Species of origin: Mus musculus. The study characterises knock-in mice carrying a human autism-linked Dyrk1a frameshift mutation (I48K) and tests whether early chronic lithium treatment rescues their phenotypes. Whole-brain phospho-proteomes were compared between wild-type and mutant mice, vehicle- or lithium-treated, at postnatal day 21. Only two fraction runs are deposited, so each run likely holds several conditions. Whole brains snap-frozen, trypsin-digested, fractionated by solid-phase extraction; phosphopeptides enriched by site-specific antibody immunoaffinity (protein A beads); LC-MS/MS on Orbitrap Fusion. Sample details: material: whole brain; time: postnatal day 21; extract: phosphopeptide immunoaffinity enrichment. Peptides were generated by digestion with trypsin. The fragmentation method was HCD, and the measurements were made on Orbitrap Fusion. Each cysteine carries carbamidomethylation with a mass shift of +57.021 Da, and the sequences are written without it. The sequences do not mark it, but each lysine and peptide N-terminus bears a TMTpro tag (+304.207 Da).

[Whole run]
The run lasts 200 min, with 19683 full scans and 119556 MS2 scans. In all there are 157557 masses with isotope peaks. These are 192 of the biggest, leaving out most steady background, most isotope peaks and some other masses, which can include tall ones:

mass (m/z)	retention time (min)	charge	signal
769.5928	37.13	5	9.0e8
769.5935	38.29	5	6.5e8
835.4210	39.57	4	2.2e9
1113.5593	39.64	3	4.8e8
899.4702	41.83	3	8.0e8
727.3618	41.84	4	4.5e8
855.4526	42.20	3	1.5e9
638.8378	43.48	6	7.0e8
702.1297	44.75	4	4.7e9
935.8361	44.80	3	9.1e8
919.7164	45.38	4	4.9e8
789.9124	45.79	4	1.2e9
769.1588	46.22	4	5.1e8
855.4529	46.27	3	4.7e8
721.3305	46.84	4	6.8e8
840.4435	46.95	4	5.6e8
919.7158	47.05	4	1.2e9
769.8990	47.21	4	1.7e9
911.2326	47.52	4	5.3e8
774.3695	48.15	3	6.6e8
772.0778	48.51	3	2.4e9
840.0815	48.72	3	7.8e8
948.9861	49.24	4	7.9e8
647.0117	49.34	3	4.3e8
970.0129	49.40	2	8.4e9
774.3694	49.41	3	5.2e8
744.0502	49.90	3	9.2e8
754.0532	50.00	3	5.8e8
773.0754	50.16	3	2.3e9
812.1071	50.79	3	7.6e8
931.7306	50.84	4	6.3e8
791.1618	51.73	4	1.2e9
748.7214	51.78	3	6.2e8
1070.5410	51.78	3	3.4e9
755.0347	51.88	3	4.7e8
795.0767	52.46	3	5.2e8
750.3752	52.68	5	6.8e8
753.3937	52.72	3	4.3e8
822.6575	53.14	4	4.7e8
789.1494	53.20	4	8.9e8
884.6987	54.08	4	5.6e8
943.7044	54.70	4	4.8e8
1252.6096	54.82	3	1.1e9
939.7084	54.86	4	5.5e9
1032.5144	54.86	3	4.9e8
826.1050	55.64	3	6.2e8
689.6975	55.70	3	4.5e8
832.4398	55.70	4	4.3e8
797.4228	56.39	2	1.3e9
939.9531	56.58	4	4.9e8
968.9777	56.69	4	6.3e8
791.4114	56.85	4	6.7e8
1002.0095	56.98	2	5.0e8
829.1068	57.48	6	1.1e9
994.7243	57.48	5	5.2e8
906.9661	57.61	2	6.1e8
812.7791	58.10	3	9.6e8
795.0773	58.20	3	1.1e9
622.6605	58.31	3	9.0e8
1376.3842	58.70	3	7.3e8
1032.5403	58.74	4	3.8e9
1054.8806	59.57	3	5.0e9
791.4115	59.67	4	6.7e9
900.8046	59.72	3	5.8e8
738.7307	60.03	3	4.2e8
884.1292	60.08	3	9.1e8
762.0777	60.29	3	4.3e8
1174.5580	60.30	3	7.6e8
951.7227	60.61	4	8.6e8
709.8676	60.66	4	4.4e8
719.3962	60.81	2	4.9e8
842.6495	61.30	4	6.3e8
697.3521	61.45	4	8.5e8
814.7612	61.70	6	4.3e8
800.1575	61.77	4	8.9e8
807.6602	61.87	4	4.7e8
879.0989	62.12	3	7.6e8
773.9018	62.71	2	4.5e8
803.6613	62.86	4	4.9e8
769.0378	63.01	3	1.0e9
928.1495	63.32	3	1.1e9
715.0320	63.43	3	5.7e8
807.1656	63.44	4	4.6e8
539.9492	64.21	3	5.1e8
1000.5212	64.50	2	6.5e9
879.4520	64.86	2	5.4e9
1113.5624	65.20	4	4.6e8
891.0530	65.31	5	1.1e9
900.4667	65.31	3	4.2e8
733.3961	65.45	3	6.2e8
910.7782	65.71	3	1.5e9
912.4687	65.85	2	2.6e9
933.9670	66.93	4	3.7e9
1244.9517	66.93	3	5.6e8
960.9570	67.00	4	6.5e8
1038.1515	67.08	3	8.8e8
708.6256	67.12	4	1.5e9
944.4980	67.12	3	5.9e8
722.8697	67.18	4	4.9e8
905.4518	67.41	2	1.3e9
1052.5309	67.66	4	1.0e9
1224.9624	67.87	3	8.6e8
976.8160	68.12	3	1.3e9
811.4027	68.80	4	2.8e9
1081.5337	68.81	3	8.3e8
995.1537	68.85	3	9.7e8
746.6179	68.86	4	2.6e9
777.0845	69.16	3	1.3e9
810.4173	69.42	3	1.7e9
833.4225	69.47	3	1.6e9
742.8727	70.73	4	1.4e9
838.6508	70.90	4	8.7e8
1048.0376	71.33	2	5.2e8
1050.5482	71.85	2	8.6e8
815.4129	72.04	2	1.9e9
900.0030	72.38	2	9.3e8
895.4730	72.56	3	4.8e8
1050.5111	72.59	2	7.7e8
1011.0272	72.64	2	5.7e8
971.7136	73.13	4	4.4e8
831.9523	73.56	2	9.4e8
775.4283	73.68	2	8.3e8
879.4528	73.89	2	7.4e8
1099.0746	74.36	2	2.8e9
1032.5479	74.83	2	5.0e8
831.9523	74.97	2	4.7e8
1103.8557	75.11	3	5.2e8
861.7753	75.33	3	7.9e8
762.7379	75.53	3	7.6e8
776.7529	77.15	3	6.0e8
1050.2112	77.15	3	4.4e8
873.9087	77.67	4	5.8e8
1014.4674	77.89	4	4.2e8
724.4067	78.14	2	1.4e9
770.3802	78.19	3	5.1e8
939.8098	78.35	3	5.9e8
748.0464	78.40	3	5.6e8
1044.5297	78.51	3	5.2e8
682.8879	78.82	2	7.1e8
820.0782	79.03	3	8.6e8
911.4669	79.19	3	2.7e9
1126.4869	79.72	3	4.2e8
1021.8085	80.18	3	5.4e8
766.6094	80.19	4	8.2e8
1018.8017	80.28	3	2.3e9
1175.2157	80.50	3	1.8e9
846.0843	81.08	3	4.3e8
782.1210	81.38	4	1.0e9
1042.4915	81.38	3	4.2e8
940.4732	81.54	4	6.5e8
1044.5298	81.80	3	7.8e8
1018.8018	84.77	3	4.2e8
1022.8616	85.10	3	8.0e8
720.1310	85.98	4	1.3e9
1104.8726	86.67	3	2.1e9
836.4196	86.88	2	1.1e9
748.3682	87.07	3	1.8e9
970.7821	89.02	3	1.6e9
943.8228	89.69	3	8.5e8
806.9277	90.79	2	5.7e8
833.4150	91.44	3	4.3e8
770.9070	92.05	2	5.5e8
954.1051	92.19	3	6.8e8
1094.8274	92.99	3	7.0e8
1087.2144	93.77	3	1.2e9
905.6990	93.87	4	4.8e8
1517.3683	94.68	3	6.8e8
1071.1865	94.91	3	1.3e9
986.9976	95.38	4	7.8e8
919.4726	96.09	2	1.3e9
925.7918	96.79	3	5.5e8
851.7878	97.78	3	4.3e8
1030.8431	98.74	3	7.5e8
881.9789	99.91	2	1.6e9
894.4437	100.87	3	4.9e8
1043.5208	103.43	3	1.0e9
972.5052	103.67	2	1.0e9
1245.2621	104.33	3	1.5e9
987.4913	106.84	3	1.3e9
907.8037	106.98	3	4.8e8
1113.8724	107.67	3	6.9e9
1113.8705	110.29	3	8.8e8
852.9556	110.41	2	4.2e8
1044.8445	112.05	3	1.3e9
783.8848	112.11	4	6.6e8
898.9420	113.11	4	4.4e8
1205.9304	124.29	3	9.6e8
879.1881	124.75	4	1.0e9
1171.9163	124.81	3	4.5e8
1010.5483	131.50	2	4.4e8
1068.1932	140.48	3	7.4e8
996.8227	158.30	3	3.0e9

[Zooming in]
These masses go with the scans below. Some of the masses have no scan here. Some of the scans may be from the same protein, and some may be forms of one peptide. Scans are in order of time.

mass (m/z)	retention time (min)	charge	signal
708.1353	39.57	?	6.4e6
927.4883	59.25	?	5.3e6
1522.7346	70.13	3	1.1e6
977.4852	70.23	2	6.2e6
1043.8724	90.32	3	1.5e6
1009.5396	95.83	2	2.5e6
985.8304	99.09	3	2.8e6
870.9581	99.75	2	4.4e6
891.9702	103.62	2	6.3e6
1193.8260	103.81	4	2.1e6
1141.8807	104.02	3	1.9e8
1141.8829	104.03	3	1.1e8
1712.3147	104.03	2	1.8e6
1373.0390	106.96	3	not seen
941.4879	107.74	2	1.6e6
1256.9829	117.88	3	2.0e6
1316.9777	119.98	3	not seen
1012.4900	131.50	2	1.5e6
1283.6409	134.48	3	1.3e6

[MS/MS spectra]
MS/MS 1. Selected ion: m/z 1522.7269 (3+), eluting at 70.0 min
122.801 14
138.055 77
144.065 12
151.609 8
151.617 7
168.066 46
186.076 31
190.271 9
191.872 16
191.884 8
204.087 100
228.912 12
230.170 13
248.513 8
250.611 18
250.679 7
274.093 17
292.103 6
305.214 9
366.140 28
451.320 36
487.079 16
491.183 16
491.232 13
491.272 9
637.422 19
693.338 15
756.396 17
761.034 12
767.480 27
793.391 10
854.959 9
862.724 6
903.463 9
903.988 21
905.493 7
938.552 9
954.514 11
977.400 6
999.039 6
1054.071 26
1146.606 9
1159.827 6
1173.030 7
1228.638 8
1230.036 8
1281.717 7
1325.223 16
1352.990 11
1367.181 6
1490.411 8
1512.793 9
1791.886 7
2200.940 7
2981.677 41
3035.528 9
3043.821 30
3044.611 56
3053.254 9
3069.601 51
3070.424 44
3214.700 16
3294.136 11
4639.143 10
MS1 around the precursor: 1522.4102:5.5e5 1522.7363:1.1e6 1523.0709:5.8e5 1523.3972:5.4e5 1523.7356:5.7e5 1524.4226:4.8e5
Assigned peaks: {"y1 +K": 451.320, "y3 +SV": 637.422, "y6 +SDV": 938.552, "y22++": 1230.036, "b4": 693.338, "b9++": 756.396, "b12++ +PVV": 903.988, "b13++ +T": 954.514, "b15++ +AQ": 1054.071, "whole tag": 305.214}
Candidates, best first:
1) ADSDGAKEEPVVTAQPS(+79.97)PSSSSSSSSSSSSDSDVSVK with an M+1 precursor | very low, 10%
2) ADSDGAKEEPVVTAQPSPSSSSSSSSSSSS(+79.97)DSDVSVK with an M+1 precursor | very low, 10%
3) ADSDGAKEEPVVTAQPSPSSSSSSSSSSS(+79.97)SDSDVSVK with an M+1 precursor | very low, 10%
4) ADSDGAKEEPVVTAQPSPSSSSSSSSSS(+79.97)SSDSDVSVK with an M+1 precursor | very low, 10%
From: Hepatoma-derived growth factor-related protein 2 (Hdgfl2, Q3UMU9), if the peptide is right

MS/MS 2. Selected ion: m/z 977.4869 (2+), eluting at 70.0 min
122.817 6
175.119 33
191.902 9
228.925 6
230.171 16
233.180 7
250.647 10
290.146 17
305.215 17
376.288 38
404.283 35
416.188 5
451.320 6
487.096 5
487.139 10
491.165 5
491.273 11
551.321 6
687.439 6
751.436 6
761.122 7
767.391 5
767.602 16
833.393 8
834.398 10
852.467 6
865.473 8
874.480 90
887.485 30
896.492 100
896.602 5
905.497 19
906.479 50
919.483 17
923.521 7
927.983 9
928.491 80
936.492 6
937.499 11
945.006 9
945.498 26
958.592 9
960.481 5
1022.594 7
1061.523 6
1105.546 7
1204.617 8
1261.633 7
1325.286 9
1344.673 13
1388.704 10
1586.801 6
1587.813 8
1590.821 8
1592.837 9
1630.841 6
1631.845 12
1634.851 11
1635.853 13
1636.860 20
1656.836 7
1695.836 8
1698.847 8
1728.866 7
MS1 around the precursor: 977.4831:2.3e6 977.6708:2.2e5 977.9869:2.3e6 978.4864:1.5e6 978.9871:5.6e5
Assigned peaks: {"y1 +R": 175.119, "y2 +D": 290.146, "b1 +V": 404.283, "b2 +M(+15.99)": 551.321, "b4 +TV": 751.436, "b6 +TA": 923.521, "b7 +V": 1022.594, "y8-H3PO4": 834.398, "y11-H3PO4": 1105.546, "y12-H3PO4": 1204.617, "b4-CH4SO": 687.439, "b7-CH4SO": 958.592, "a1": 376.288, "precursor-H3PO4++": 928.491, "whole tag": 305.215}
Candidates, best first:
1) VM(+15.99)TVTAVTTTATS(+79.97)DR | low, 40%
2) VM(+15.99)TVTAVT(+79.97)TTATSDR | very low, 25%
3) VM(+15.99)TVTAVTT(+79.97)TATSDR | very low, 15%
4) VM(+15.99)TVTAVTTT(+79.97)ATSDR | very low, 10%
From: Hepatoma-derived growth factor-related protein 2 (Hdgfl2, Q3UMU9)

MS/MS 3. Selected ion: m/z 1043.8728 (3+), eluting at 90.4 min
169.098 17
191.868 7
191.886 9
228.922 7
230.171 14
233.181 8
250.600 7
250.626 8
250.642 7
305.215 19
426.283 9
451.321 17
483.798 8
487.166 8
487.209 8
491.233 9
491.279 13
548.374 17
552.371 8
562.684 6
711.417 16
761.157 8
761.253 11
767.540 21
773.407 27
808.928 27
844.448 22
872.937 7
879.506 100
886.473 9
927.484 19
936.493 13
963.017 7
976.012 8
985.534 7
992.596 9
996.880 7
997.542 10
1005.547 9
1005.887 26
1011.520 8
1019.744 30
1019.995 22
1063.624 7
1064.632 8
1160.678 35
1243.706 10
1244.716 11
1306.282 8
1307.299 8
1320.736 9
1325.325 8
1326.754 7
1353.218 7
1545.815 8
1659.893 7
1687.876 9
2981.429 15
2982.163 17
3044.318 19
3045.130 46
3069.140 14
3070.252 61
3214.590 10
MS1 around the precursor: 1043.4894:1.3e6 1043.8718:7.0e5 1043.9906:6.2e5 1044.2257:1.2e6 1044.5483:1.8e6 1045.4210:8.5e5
Assigned peaks: {"y6": 711.417, "y8 +PA": 879.506, "y9 +L": 992.596, "y10 +A": 1063.624, "y11 +P": 1160.678, "b11": 1545.815, "b11++": 773.407, "b12++ +A": 808.928, "b13 +A": 1687.876, "b13++": 844.448, "y12-H3PO4": 1243.706, "b6-NH3": 997.542, "b15-H3PO4++": 936.493, "a13": 1659.893, "whole tag": 305.215, "y10 isotope": 1064.632, "y12-H3PO4 isotope": 1244.716}
Candidates, best first:
1) ERPPTELSTTEAATT(+79.97)PALPAPTLQPR | fairly high, 85%
From: Muscarinic acetylcholine receptor M4 (Chrm4, P32211)

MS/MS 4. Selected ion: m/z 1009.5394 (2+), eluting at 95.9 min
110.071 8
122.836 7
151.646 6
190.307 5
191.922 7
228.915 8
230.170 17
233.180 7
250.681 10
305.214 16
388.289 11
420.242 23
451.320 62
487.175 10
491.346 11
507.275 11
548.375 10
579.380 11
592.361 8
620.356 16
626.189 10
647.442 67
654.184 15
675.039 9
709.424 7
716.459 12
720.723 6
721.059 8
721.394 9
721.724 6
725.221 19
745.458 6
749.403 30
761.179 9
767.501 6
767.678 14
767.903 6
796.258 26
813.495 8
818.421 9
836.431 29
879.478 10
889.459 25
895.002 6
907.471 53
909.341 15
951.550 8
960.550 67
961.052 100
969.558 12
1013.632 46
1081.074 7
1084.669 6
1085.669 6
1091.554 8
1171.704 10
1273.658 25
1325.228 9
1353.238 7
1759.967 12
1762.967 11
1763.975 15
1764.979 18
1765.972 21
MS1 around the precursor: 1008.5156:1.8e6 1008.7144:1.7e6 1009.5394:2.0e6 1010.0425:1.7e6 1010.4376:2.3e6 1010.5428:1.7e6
Assigned peaks: {"y1 +K": 451.320, "y3 +PV": 647.442, "b1 +D": 420.242, "b2 +S": 507.275, "b3 +L": 620.356, "b4 +E": 749.403, "b5 +S": 836.431, "b6 +A": 907.471, "b8 +PS": 1091.554, "y4-H3PO4": 716.459, "y7-H3PO4": 1013.632, "y8-H3PO4": 1084.669, "y9-H3PO4": 1171.704, "b5-H2O": 818.421, "b6-H2O": 889.459, "b10-H3PO4": 1273.658, "a3": 592.361, "a6": 879.478, "precursor-H3PO4++": 960.550, "whole tag": 305.214, "precursor-H3PO4++ isotope": 961.052, "y8-H3PO4 isotope": 1085.669}
Candidates, best first:
1) DSLESAPSLS(+79.97)PVK | high, 99%
From: Centrosome-associated protein 350 (Cep350, E9Q309)

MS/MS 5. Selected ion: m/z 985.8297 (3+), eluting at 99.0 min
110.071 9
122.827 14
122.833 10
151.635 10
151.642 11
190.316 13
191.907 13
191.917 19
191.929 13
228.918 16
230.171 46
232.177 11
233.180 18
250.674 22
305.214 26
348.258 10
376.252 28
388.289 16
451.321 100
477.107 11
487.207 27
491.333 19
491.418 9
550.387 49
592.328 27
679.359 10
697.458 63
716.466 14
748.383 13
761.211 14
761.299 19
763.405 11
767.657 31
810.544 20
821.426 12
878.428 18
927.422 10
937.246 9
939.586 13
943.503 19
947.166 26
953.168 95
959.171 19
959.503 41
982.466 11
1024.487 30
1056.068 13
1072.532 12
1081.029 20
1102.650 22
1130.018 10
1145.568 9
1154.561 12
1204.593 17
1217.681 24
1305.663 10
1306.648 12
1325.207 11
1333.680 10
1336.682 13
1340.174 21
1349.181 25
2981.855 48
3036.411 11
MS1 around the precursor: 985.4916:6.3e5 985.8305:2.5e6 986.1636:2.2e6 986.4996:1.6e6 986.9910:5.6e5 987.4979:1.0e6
Assigned peaks: {"y1 +K": 451.321, "y2 +V": 550.387, "y3 +F": 697.458, "y4 +I": 810.544, "y5 +E": 939.586, "y6 +Y": 1102.650, "y7 +D": 1217.681, "b1 +A": 376.252, "b3 +SE": 592.328, "b4 +S": 679.359, "b11++": 927.422, "b14++ +YEI": 1130.018, "b5-H3PO4": 748.383, "b9-H3PO4++": 763.405, "b11-H3PO4++": 878.428, "b13-H3PO4++": 1024.487, "b14-H3PO4++": 1081.029, "b15-H3PO4++": 1154.561, "a1": 348.258, "precursor-H3PO4+++": 953.168, "whole tag": 305.214}
Candidates, best first:
1) ASESS(+79.97)SEEKDDYEIFVK | medium, 70%
2) ASESSS(+79.97)EEKDDYEIFVK | very low, 25%
From: Protein SON (Son, Q9QX47)

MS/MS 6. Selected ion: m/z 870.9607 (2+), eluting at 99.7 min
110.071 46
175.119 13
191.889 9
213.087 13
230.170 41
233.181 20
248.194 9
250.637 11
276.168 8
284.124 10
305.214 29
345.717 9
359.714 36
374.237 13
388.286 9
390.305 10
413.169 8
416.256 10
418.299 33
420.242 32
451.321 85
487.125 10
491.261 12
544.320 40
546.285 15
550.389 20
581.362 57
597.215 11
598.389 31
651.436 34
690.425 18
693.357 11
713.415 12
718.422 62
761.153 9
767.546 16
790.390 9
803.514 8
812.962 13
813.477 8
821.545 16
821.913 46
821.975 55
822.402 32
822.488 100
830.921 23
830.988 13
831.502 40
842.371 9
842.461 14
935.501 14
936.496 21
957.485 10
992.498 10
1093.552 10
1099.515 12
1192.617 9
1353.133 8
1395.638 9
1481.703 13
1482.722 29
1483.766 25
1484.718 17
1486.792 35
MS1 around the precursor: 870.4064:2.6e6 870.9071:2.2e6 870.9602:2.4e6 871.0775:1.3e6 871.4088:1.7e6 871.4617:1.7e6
Assigned peaks: {"y1 +K": 451.321, "y2 +V": 550.389, "y3 +T": 651.436, "y5 +GL": 821.545, "b1 +D": 420.242, "b3-H3PO4": 546.285, "b4-H3PO4": 693.357, "b5-H3PO4": 822.402, "b7-H3PO4": 992.498, "b8-H3PO4": 1093.552, "b9-H3PO4": 1192.617, "precursor-H3PO4++": 821.975, "whole tag": 305.214}
Candidates, best first:
1) DGS(+79.97)FEGLTVK | high, 99%
From: Tetratricopeptide repeat protein 7A (Ttc7a, Q8BGB2)

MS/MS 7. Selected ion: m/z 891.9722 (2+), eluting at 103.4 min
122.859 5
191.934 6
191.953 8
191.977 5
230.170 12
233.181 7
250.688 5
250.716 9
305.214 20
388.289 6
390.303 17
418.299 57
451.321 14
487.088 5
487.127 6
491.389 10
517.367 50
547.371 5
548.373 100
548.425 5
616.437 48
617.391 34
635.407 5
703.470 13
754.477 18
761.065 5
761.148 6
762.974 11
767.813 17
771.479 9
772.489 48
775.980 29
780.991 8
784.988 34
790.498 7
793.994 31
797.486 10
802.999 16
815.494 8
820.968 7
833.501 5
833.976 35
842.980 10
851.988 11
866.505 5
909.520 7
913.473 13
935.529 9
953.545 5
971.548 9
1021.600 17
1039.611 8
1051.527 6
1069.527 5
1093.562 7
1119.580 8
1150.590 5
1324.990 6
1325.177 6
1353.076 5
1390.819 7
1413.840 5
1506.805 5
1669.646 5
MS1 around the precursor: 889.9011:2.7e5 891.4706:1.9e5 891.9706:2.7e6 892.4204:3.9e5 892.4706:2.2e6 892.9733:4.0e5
Assigned peaks: {"y1 +K": 451.321, "y2 +P": 548.373, "y5 +PTS(+79.97)": 913.473, "b1 +L": 418.299, "b2 +V": 517.367, "b3 +V": 616.437, "b4 +S": 703.470, "y3-H3PO4": 617.391, "y5-H3PO4": 815.494, "y7-H3PO4": 1069.527, "b5-H3PO4": 772.489, "a1": 390.303, "precursor-H3PO4++": 842.980, "whole tag": 305.214}
Candidates, best first:
1) LVVSS(+79.97)PTS(+79.97)PK | medium, 75%
2) LVVSS(+79.97)PT(+79.97)SPK | very low, 25%
From: Pleckstrin homology domain-containing family M member 1 (Plekhm1, Q7TSI1)

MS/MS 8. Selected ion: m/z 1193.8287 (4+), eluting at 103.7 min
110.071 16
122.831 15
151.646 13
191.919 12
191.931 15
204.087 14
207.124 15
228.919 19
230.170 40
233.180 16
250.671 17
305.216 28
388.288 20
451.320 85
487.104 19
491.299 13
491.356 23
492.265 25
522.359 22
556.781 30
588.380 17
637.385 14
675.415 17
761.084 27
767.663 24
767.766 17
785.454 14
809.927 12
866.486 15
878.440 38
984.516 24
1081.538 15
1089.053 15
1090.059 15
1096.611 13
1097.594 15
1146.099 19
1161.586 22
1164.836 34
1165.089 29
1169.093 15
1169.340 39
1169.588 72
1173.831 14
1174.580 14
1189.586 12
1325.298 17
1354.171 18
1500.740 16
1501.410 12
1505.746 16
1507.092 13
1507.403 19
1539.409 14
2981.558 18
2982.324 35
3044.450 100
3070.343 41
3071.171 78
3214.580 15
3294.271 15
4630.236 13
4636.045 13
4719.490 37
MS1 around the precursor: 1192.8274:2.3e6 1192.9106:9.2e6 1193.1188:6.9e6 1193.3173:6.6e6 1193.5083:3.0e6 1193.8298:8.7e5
Assigned peaks: {"y1 +K": 451.320, "y2 +A": 522.359, "b5": 878.440, "b13++": 1081.538, "y13-H2O++": 809.927, "b14-H3PO4++": 1090.059, "whole tag": 305.216}
Candidates, best first:
1) SELEDEKEEISS(+79.97)PDMCPRPESPVFGASGQEELAK with an M+2 precursor | very low, 35%
2) SELEDEKEEIS(+79.97)SPDMCPRPESPVFGASGQEELAK with an M+2 precursor | very low, 10%
3) SELEDEKEEISSPDMCPRPES(+79.97)PVFGASGQEELAK with an M+2 precursor | very low, 10%
From: Centrosome-associated protein 350 (Cep350, E9Q309), if the peptide is right

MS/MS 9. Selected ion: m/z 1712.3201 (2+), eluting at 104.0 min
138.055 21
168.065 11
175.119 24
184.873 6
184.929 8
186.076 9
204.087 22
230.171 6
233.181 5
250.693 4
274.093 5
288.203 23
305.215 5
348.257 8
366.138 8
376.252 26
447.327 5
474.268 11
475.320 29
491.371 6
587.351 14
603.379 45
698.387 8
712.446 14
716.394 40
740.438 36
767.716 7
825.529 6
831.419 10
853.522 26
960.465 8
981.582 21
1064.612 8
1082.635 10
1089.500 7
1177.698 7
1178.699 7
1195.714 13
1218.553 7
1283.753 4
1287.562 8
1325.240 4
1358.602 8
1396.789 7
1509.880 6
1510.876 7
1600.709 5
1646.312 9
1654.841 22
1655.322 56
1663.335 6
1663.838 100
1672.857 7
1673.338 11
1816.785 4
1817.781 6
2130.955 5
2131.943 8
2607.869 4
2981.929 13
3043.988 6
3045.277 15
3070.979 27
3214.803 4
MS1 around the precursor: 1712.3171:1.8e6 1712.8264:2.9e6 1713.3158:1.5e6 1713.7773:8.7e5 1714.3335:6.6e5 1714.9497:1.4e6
Assigned peaks: {"y1 +R": 175.119, "y2 +L": 288.203, "y4 +GE": 474.268, "y5 +L": 587.351, "y6 +E": 716.394, "y7 +D": 831.419, "y8 +E": 960.465, "y9 +E": 1089.500, "y10 +E": 1218.553, "b1 +A": 376.252, "b2 +V": 475.320, "b3 +Q": 603.379, "b4 +H": 740.438, "b5 +L": 853.522, "b6 +Q": 981.582, "b7 +T": 1082.635, "b8 +I": 1195.714, "b10 +SN": 1396.789, "b11 +L": 1509.880, "y6-H2O": 698.387, "y11-H3PO4": 1287.562, "y12-H3PO4": 1358.602, "y14-H3PO4": 1600.709, "y16-H3PO4": 1816.785, "y19-H3PO4": 2130.955, "b7-H2O": 1064.612, "b8-H2O": 1177.698, "a1": 348.257, "a2": 447.327, "a4": 712.446, "a5": 825.529, "precursor-H3PO4++": 1663.335, "whole tag": 305.215, "b8-H2O isotope": 1178.699, "b11 isotope": 1510.876, "y16-H3PO4 isotope": 1817.781, "y19-H3PO4 isotope": 2131.943}
Candidates, best first:
1) AVQHLQTISNLSENQAS(+79.97)EEEDELGELR | high, 99%
From: Protein phosphatase 1 regulatory subunit 1B (Ppp1r1b, Q60829)

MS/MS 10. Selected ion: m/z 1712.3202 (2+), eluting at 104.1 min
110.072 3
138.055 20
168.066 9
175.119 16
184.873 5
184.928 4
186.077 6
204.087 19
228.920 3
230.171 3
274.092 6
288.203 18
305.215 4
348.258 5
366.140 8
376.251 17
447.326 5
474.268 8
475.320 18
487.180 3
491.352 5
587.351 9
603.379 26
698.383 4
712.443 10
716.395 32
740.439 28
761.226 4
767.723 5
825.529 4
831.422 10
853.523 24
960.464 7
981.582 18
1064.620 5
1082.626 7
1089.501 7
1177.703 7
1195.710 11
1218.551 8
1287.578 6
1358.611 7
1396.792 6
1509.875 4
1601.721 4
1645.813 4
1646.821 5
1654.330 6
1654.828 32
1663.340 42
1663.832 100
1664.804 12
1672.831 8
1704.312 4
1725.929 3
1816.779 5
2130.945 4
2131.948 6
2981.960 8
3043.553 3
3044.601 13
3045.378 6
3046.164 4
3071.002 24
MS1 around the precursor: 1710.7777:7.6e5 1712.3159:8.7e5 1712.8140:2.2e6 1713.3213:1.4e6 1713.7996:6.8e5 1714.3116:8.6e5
Same precursor as scan 9 and at about the same time. Recurring here: that scan's y2, y4, y5, y6, y7, y8, y9 and y10.
Assigned peaks: {"y1 +R": 175.119, "y2 +L": 288.203, "y4 +GE": 474.268, "y5 +L": 587.351, "y6 +E": 716.395, "y7 +D": 831.422, "y8 +E": 960.464, "y9 +E": 1089.501, "y10 +E": 1218.551, "b1 +A": 376.251, "b2 +V": 475.320, "b3 +Q": 603.379, "b4 +H": 740.439, "b5 +L": 853.523, "b6 +Q": 981.582, "b7 +T": 1082.626, "b8 +I": 1195.710, "b10 +SN": 1396.792, "b11 +L": 1509.875, "y6-H2O": 698.383, "y11-H3PO4": 1287.578, "y12-H3PO4": 1358.611, "y16-H3PO4": 1816.779, "y19-H3PO4": 2130.945, "b7-H2O": 1064.620, "b8-H2O": 1177.703, "a1": 348.258, "a2": 447.326, "a4": 712.443, "a5": 825.529, "precursor-H3PO4++": 1663.340, "immonium H": 110.072, "whole tag": 305.215, "precursor-H3PO4++ isotope": 1663.832, "y19-H3PO4 isotope": 2131.948}
Candidates, best first:
1) AVQHLQTISNLSENQAS(+79.97)EEEDELGELR | high, 99%
From: Protein phosphatase 1 regulatory subunit 1B (Ppp1r1b, Q60829)

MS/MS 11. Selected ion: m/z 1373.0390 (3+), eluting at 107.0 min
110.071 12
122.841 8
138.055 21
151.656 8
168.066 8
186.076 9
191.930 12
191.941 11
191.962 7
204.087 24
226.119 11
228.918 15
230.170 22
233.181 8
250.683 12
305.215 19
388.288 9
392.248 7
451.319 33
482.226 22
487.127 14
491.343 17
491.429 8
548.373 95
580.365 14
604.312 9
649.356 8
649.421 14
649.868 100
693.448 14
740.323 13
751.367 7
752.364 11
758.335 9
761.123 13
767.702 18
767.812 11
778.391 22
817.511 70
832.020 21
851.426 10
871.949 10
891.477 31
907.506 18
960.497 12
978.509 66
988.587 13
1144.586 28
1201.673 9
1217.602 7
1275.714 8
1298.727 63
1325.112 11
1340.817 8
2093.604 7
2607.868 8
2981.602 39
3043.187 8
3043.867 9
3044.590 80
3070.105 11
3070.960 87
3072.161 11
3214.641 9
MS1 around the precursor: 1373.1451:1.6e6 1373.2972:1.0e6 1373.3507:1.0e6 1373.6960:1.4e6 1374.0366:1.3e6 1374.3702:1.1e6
Assigned peaks: {"y1 +K": 451.319, "y2 +P": 548.373, "y3 +T": 649.421, "y5 +PA": 817.511, "y9": 1201.673, "y10 +P": 1298.727, "y10++": 649.868, "b1 +S": 392.248, "b3 +QE": 649.356, "b4 +E": 778.391, "b5 +L": 891.477, "b6 +S": 978.509, "b6-H2O": 960.497, "b8-H3PO4": 1144.586, "internal PQ": 226.119, "internal PPTGE": 482.226, "whole tag": 305.215}
Candidates, best first:
1) SQEELSPS(+79.97)PPLLNPSTPQSTESQPPTGEPATPK | medium, 75%
2) SQEELSPSPPLLNPST(+79.97)PQSTESQPPTGEPATPK | very low, 5%
From: MSL complex subunit 3 (Msl3, Q9WVG9), if the peptide is right

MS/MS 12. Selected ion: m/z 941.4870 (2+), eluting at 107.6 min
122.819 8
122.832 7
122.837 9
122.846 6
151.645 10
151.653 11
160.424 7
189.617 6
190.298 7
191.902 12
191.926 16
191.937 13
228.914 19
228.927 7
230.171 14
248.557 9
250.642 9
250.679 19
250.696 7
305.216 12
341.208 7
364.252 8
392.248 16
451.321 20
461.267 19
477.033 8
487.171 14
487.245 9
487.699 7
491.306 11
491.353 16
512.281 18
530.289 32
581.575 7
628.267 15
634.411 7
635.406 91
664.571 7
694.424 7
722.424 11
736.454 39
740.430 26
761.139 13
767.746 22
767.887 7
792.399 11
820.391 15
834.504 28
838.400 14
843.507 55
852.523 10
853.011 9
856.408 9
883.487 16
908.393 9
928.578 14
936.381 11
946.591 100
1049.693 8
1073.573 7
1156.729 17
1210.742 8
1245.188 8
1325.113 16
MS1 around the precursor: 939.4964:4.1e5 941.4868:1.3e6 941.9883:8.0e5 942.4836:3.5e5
Assigned peaks: {"y1 +K": 451.321, "y3 +PS": 635.406, "y4 +T": 736.454, "y6 +PL": 946.591, "y8 +PI": 1156.729, "b1 +S": 392.248, "b5": 936.381, "y6-H2O": 928.578, "b2-H3PO4": 461.267, "b3-H3PO4": 628.267, "b5-H3PO4": 838.400, "a1": 364.252, "a5": 908.393, "whole tag": 305.216}
Candidates, best first:
1) SS(+79.97)S(+79.97)PIPLTPSK | high, 98%
From: MSL complex subunit 3 (Msl3, Q9WVG9)

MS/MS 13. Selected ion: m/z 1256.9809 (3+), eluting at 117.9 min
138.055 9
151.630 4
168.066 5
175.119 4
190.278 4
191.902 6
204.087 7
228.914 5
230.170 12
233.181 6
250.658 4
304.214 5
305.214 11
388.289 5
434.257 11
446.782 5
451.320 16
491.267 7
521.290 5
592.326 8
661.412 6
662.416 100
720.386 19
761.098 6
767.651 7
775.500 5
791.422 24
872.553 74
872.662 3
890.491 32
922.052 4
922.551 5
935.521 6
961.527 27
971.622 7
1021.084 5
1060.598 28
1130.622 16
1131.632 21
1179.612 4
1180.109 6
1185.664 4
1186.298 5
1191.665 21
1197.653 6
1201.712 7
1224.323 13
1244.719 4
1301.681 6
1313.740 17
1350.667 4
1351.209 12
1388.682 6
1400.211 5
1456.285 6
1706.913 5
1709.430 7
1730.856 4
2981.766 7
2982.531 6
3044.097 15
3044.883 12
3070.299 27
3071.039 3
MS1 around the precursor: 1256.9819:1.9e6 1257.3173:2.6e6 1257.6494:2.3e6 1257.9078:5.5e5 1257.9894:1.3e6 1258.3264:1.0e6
Assigned peaks: {"y1 +K": 451.320, "y3 +PN": 662.416, "y4 +L": 775.500, "y5 +P": 872.553, "y6 +V": 971.622, "y8 +TE": 1201.712, "y15++": 1179.612, "b1 +E": 434.257, "b2 +S": 521.290, "b3 +A": 592.326, "b4 +Q": 720.386, "b5 +A": 791.422, "b6 +V": 890.491, "b7 +A": 961.527, "b8 +V": 1060.598, "b9 +A": 1131.632, "b10 +L": 1244.719, "y15-H3PO4++": 1130.622, "b11-H3PO4": 1313.740, "b13-H3PO4++": 922.052, "b20-H3PO4++": 1350.667, "b21-H3PO4++": 1400.211, "precursor-H3PO4+++": 1224.323, "whole tag": 305.214, "b13-H3PO4++ isotope": 922.551, "y15++ isotope": 1180.109}
Candidates, best first:
1) ESAQAVAVALS(+79.97)PKESS(+79.97)EDTEVPLPNK | low, 55%
2) ESAQAVAVALS(+79.97)PKES(+79.97)SEDTEVPLPNK | low, 40%
From: Protein SON (Son, Q9QX47)

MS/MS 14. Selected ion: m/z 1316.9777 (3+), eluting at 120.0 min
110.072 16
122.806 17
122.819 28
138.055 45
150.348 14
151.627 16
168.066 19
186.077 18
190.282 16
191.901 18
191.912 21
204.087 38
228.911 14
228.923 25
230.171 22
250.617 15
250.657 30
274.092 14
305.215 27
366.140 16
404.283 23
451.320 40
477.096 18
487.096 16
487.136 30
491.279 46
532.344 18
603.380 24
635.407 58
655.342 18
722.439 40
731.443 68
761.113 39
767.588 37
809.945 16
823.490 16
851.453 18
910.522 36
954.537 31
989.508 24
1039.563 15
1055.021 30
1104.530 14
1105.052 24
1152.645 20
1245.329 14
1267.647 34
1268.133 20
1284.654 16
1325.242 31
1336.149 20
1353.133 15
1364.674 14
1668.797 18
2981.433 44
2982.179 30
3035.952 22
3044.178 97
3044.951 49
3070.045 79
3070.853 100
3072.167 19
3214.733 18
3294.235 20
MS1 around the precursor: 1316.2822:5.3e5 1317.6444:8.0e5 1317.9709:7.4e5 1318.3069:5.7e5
Assigned peaks: {"y1 +K": 451.320, "y3 +PS": 635.407, "y4 +S": 722.439, "y5 +T": 823.490, "y6 +S": 910.522, "y7 +E": 1039.563, "y8 +L": 1152.645, "y20++": 1267.647, "y21++ +H": 1336.149, "b1 +V": 404.283, "b2 +Q": 532.344, "b3 +A": 603.380, "b4 +Q": 731.443, "b7-H3PO4": 954.537, "b16-H3PO4++": 989.508, "b17-H3PO4++": 1055.021, "immonium H": 110.072, "whole tag": 305.215}
Candidates, best first:
1) VQAQPGS(+79.97)PEHSTLTEEMVFSQELESTSPSK | high, 98%
From: Centrosome-associated protein 350 (Cep350, E9Q309)

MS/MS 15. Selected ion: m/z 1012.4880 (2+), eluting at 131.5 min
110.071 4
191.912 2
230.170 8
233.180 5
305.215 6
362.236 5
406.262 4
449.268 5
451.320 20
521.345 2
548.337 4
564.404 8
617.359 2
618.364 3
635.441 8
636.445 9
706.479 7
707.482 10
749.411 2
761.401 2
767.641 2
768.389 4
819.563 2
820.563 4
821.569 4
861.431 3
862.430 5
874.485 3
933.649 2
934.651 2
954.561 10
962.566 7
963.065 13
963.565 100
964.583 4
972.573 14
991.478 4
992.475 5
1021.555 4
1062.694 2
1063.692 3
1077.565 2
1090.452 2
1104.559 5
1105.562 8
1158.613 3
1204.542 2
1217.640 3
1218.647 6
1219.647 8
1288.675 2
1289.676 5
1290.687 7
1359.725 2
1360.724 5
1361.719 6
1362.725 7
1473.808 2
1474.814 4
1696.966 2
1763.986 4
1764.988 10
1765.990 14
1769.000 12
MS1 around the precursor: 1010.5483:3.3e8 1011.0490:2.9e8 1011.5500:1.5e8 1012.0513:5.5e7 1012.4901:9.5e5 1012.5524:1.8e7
Assigned peaks: {"b1 +T": 406.262, "b4 +PEE": 761.401, "b5 +L": 874.485, "b6 +F": 1021.555, "b7 +H": 1158.613, "y8-H3PO4": 768.389, "immonium H": 110.071, "whole tag": 305.215}
Candidates, best first:
1) TPEELFHPLGADS(+79.97)QV | fairly high, 90%
From: Solute carrier family 2, facilitated glucose transporter member 1 (Slc2a1, P17809)

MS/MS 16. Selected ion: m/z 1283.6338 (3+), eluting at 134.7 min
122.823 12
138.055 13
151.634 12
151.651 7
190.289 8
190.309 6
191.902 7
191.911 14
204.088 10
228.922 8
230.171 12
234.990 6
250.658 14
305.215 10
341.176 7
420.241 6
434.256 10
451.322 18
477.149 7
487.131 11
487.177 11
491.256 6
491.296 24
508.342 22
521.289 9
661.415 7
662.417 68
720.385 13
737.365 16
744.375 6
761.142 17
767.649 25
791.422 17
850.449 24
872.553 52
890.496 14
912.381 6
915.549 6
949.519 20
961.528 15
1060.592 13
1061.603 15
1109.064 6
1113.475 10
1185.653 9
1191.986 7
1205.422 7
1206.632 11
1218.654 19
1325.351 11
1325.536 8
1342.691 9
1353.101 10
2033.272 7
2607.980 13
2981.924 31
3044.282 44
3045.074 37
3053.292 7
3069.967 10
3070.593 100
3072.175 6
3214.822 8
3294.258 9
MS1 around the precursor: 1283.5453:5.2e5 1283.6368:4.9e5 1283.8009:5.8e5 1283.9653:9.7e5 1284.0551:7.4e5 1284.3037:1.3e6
Assigned peaks: {"y1 +K": 451.322, "y3 +PN": 662.417, "y5 +PL": 872.553, "b1 +E": 434.256, "b2 +S": 521.289, "b4 +AQ": 720.385, "b5 +A": 791.422, "b6 +V": 890.496, "b7 +A": 961.528, "b8 +V": 1060.592, "whole tag": 305.215, "b8 isotope": 1061.603}
Candidates, best first:
1) ESAQAVAVALS(+79.97)PKES(+79.97)S(+79.97)EDTEVPLPNK | very low, 30%
2) ESAQAVAVALS(+79.97)PKES(+79.97)SEDT(+79.97)EVPLPNK | very low, 25%
3) ESAQAVAVALS(+79.97)PKESS(+79.97)EDT(+79.97)EVPLPNK | very low, 20%
4) ESAQAVAVALSPKES(+79.97)S(+79.97)EDT(+79.97)EVPLPNK | very low, 5%
From: Protein SON (Son, Q9QX47), if the peptide is right

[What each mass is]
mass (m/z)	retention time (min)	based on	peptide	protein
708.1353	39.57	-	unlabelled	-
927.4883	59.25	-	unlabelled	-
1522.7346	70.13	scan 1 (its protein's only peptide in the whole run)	ADSDGAKEEPVVTAQPS(+79.97)PSSSSSSSSSSSSDSDVSVK with an M+1 precursor (only a guess)	Hdgfl2, if the peptide is right (rests on one peptide)
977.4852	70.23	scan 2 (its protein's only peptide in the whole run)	VM(+15.99)TVTAVTTTATS(+79.97)DR (site uncertain)	Hdgfl2 (rests on one peptide)
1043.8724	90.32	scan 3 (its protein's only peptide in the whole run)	ERPPTELSTTEAATT(+79.97)PALPAPTLQPR	Chrm4 (rests on one peptide)
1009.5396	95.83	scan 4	DSLESAPSLS(+79.97)PVK	Cep350
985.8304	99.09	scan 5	ASESS(+79.97)SEEKDDYEIFVK (site uncertain)	Son
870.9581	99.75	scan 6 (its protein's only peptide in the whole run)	DGS(+79.97)FEGLTVK	Ttc7a (rests on one peptide)
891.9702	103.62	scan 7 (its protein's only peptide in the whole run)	LVVSS(+79.97)PTS(+79.97)PK (site uncertain)	Plekhm1 (rests on one peptide)
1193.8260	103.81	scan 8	SELEDEKEEISS(+79.97)PDMCPRPESPVFGASGQEELAK with an M+2 precursor (only a guess)	Cep350, if the peptide is right
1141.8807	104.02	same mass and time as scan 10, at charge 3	AVQHLQTISNLSENQAS(+79.97)EEEDELGELR	Ppp1r1b
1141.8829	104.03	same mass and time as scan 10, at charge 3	AVQHLQTISNLSENQAS(+79.97)EEEDELGELR	Ppp1r1b
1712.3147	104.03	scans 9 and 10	AVQHLQTISNLSENQAS(+79.97)EEEDELGELR	Ppp1r1b
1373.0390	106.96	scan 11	SQEELSPS(+79.97)PPLLNPSTPQSTESQPPTGEPATPK (uncertain)	Msl3, if the peptide is right
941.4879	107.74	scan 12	SS(+79.97)S(+79.97)PIPLTPSK	Msl3
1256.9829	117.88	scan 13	ESAQAVAVALS(+79.97)PKESS(+79.97)EDTEVPLPNK (site uncertain)	Son
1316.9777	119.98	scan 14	VQAQPGS(+79.97)PEHSTLTEEMVFSQELESTSPSK	Cep350
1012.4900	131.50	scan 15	TPEELFHPLGADS(+79.97)QV	Slc2a1
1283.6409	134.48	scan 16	ESAQAVAVALS(+79.97)PKES(+79.97)S(+79.97)EDTEVPLPNK (only a guess)	Son, if the peptide is right

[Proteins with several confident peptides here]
- Scans 4 and 14: 2 peptides of Centrosome-associated protein 350 (Cep350, E9Q309). These scans cover residues 1956-1985 and 2212-2224 of its 3095 residues. Scan 8 may belong here too.
- Scans 5 and 13: 2 peptides of Protein SON (Son, Q9QX47). These scans cover residues 1713-1738 and 1804-1820 of its 2444 residues. Scan 16 may belong here too.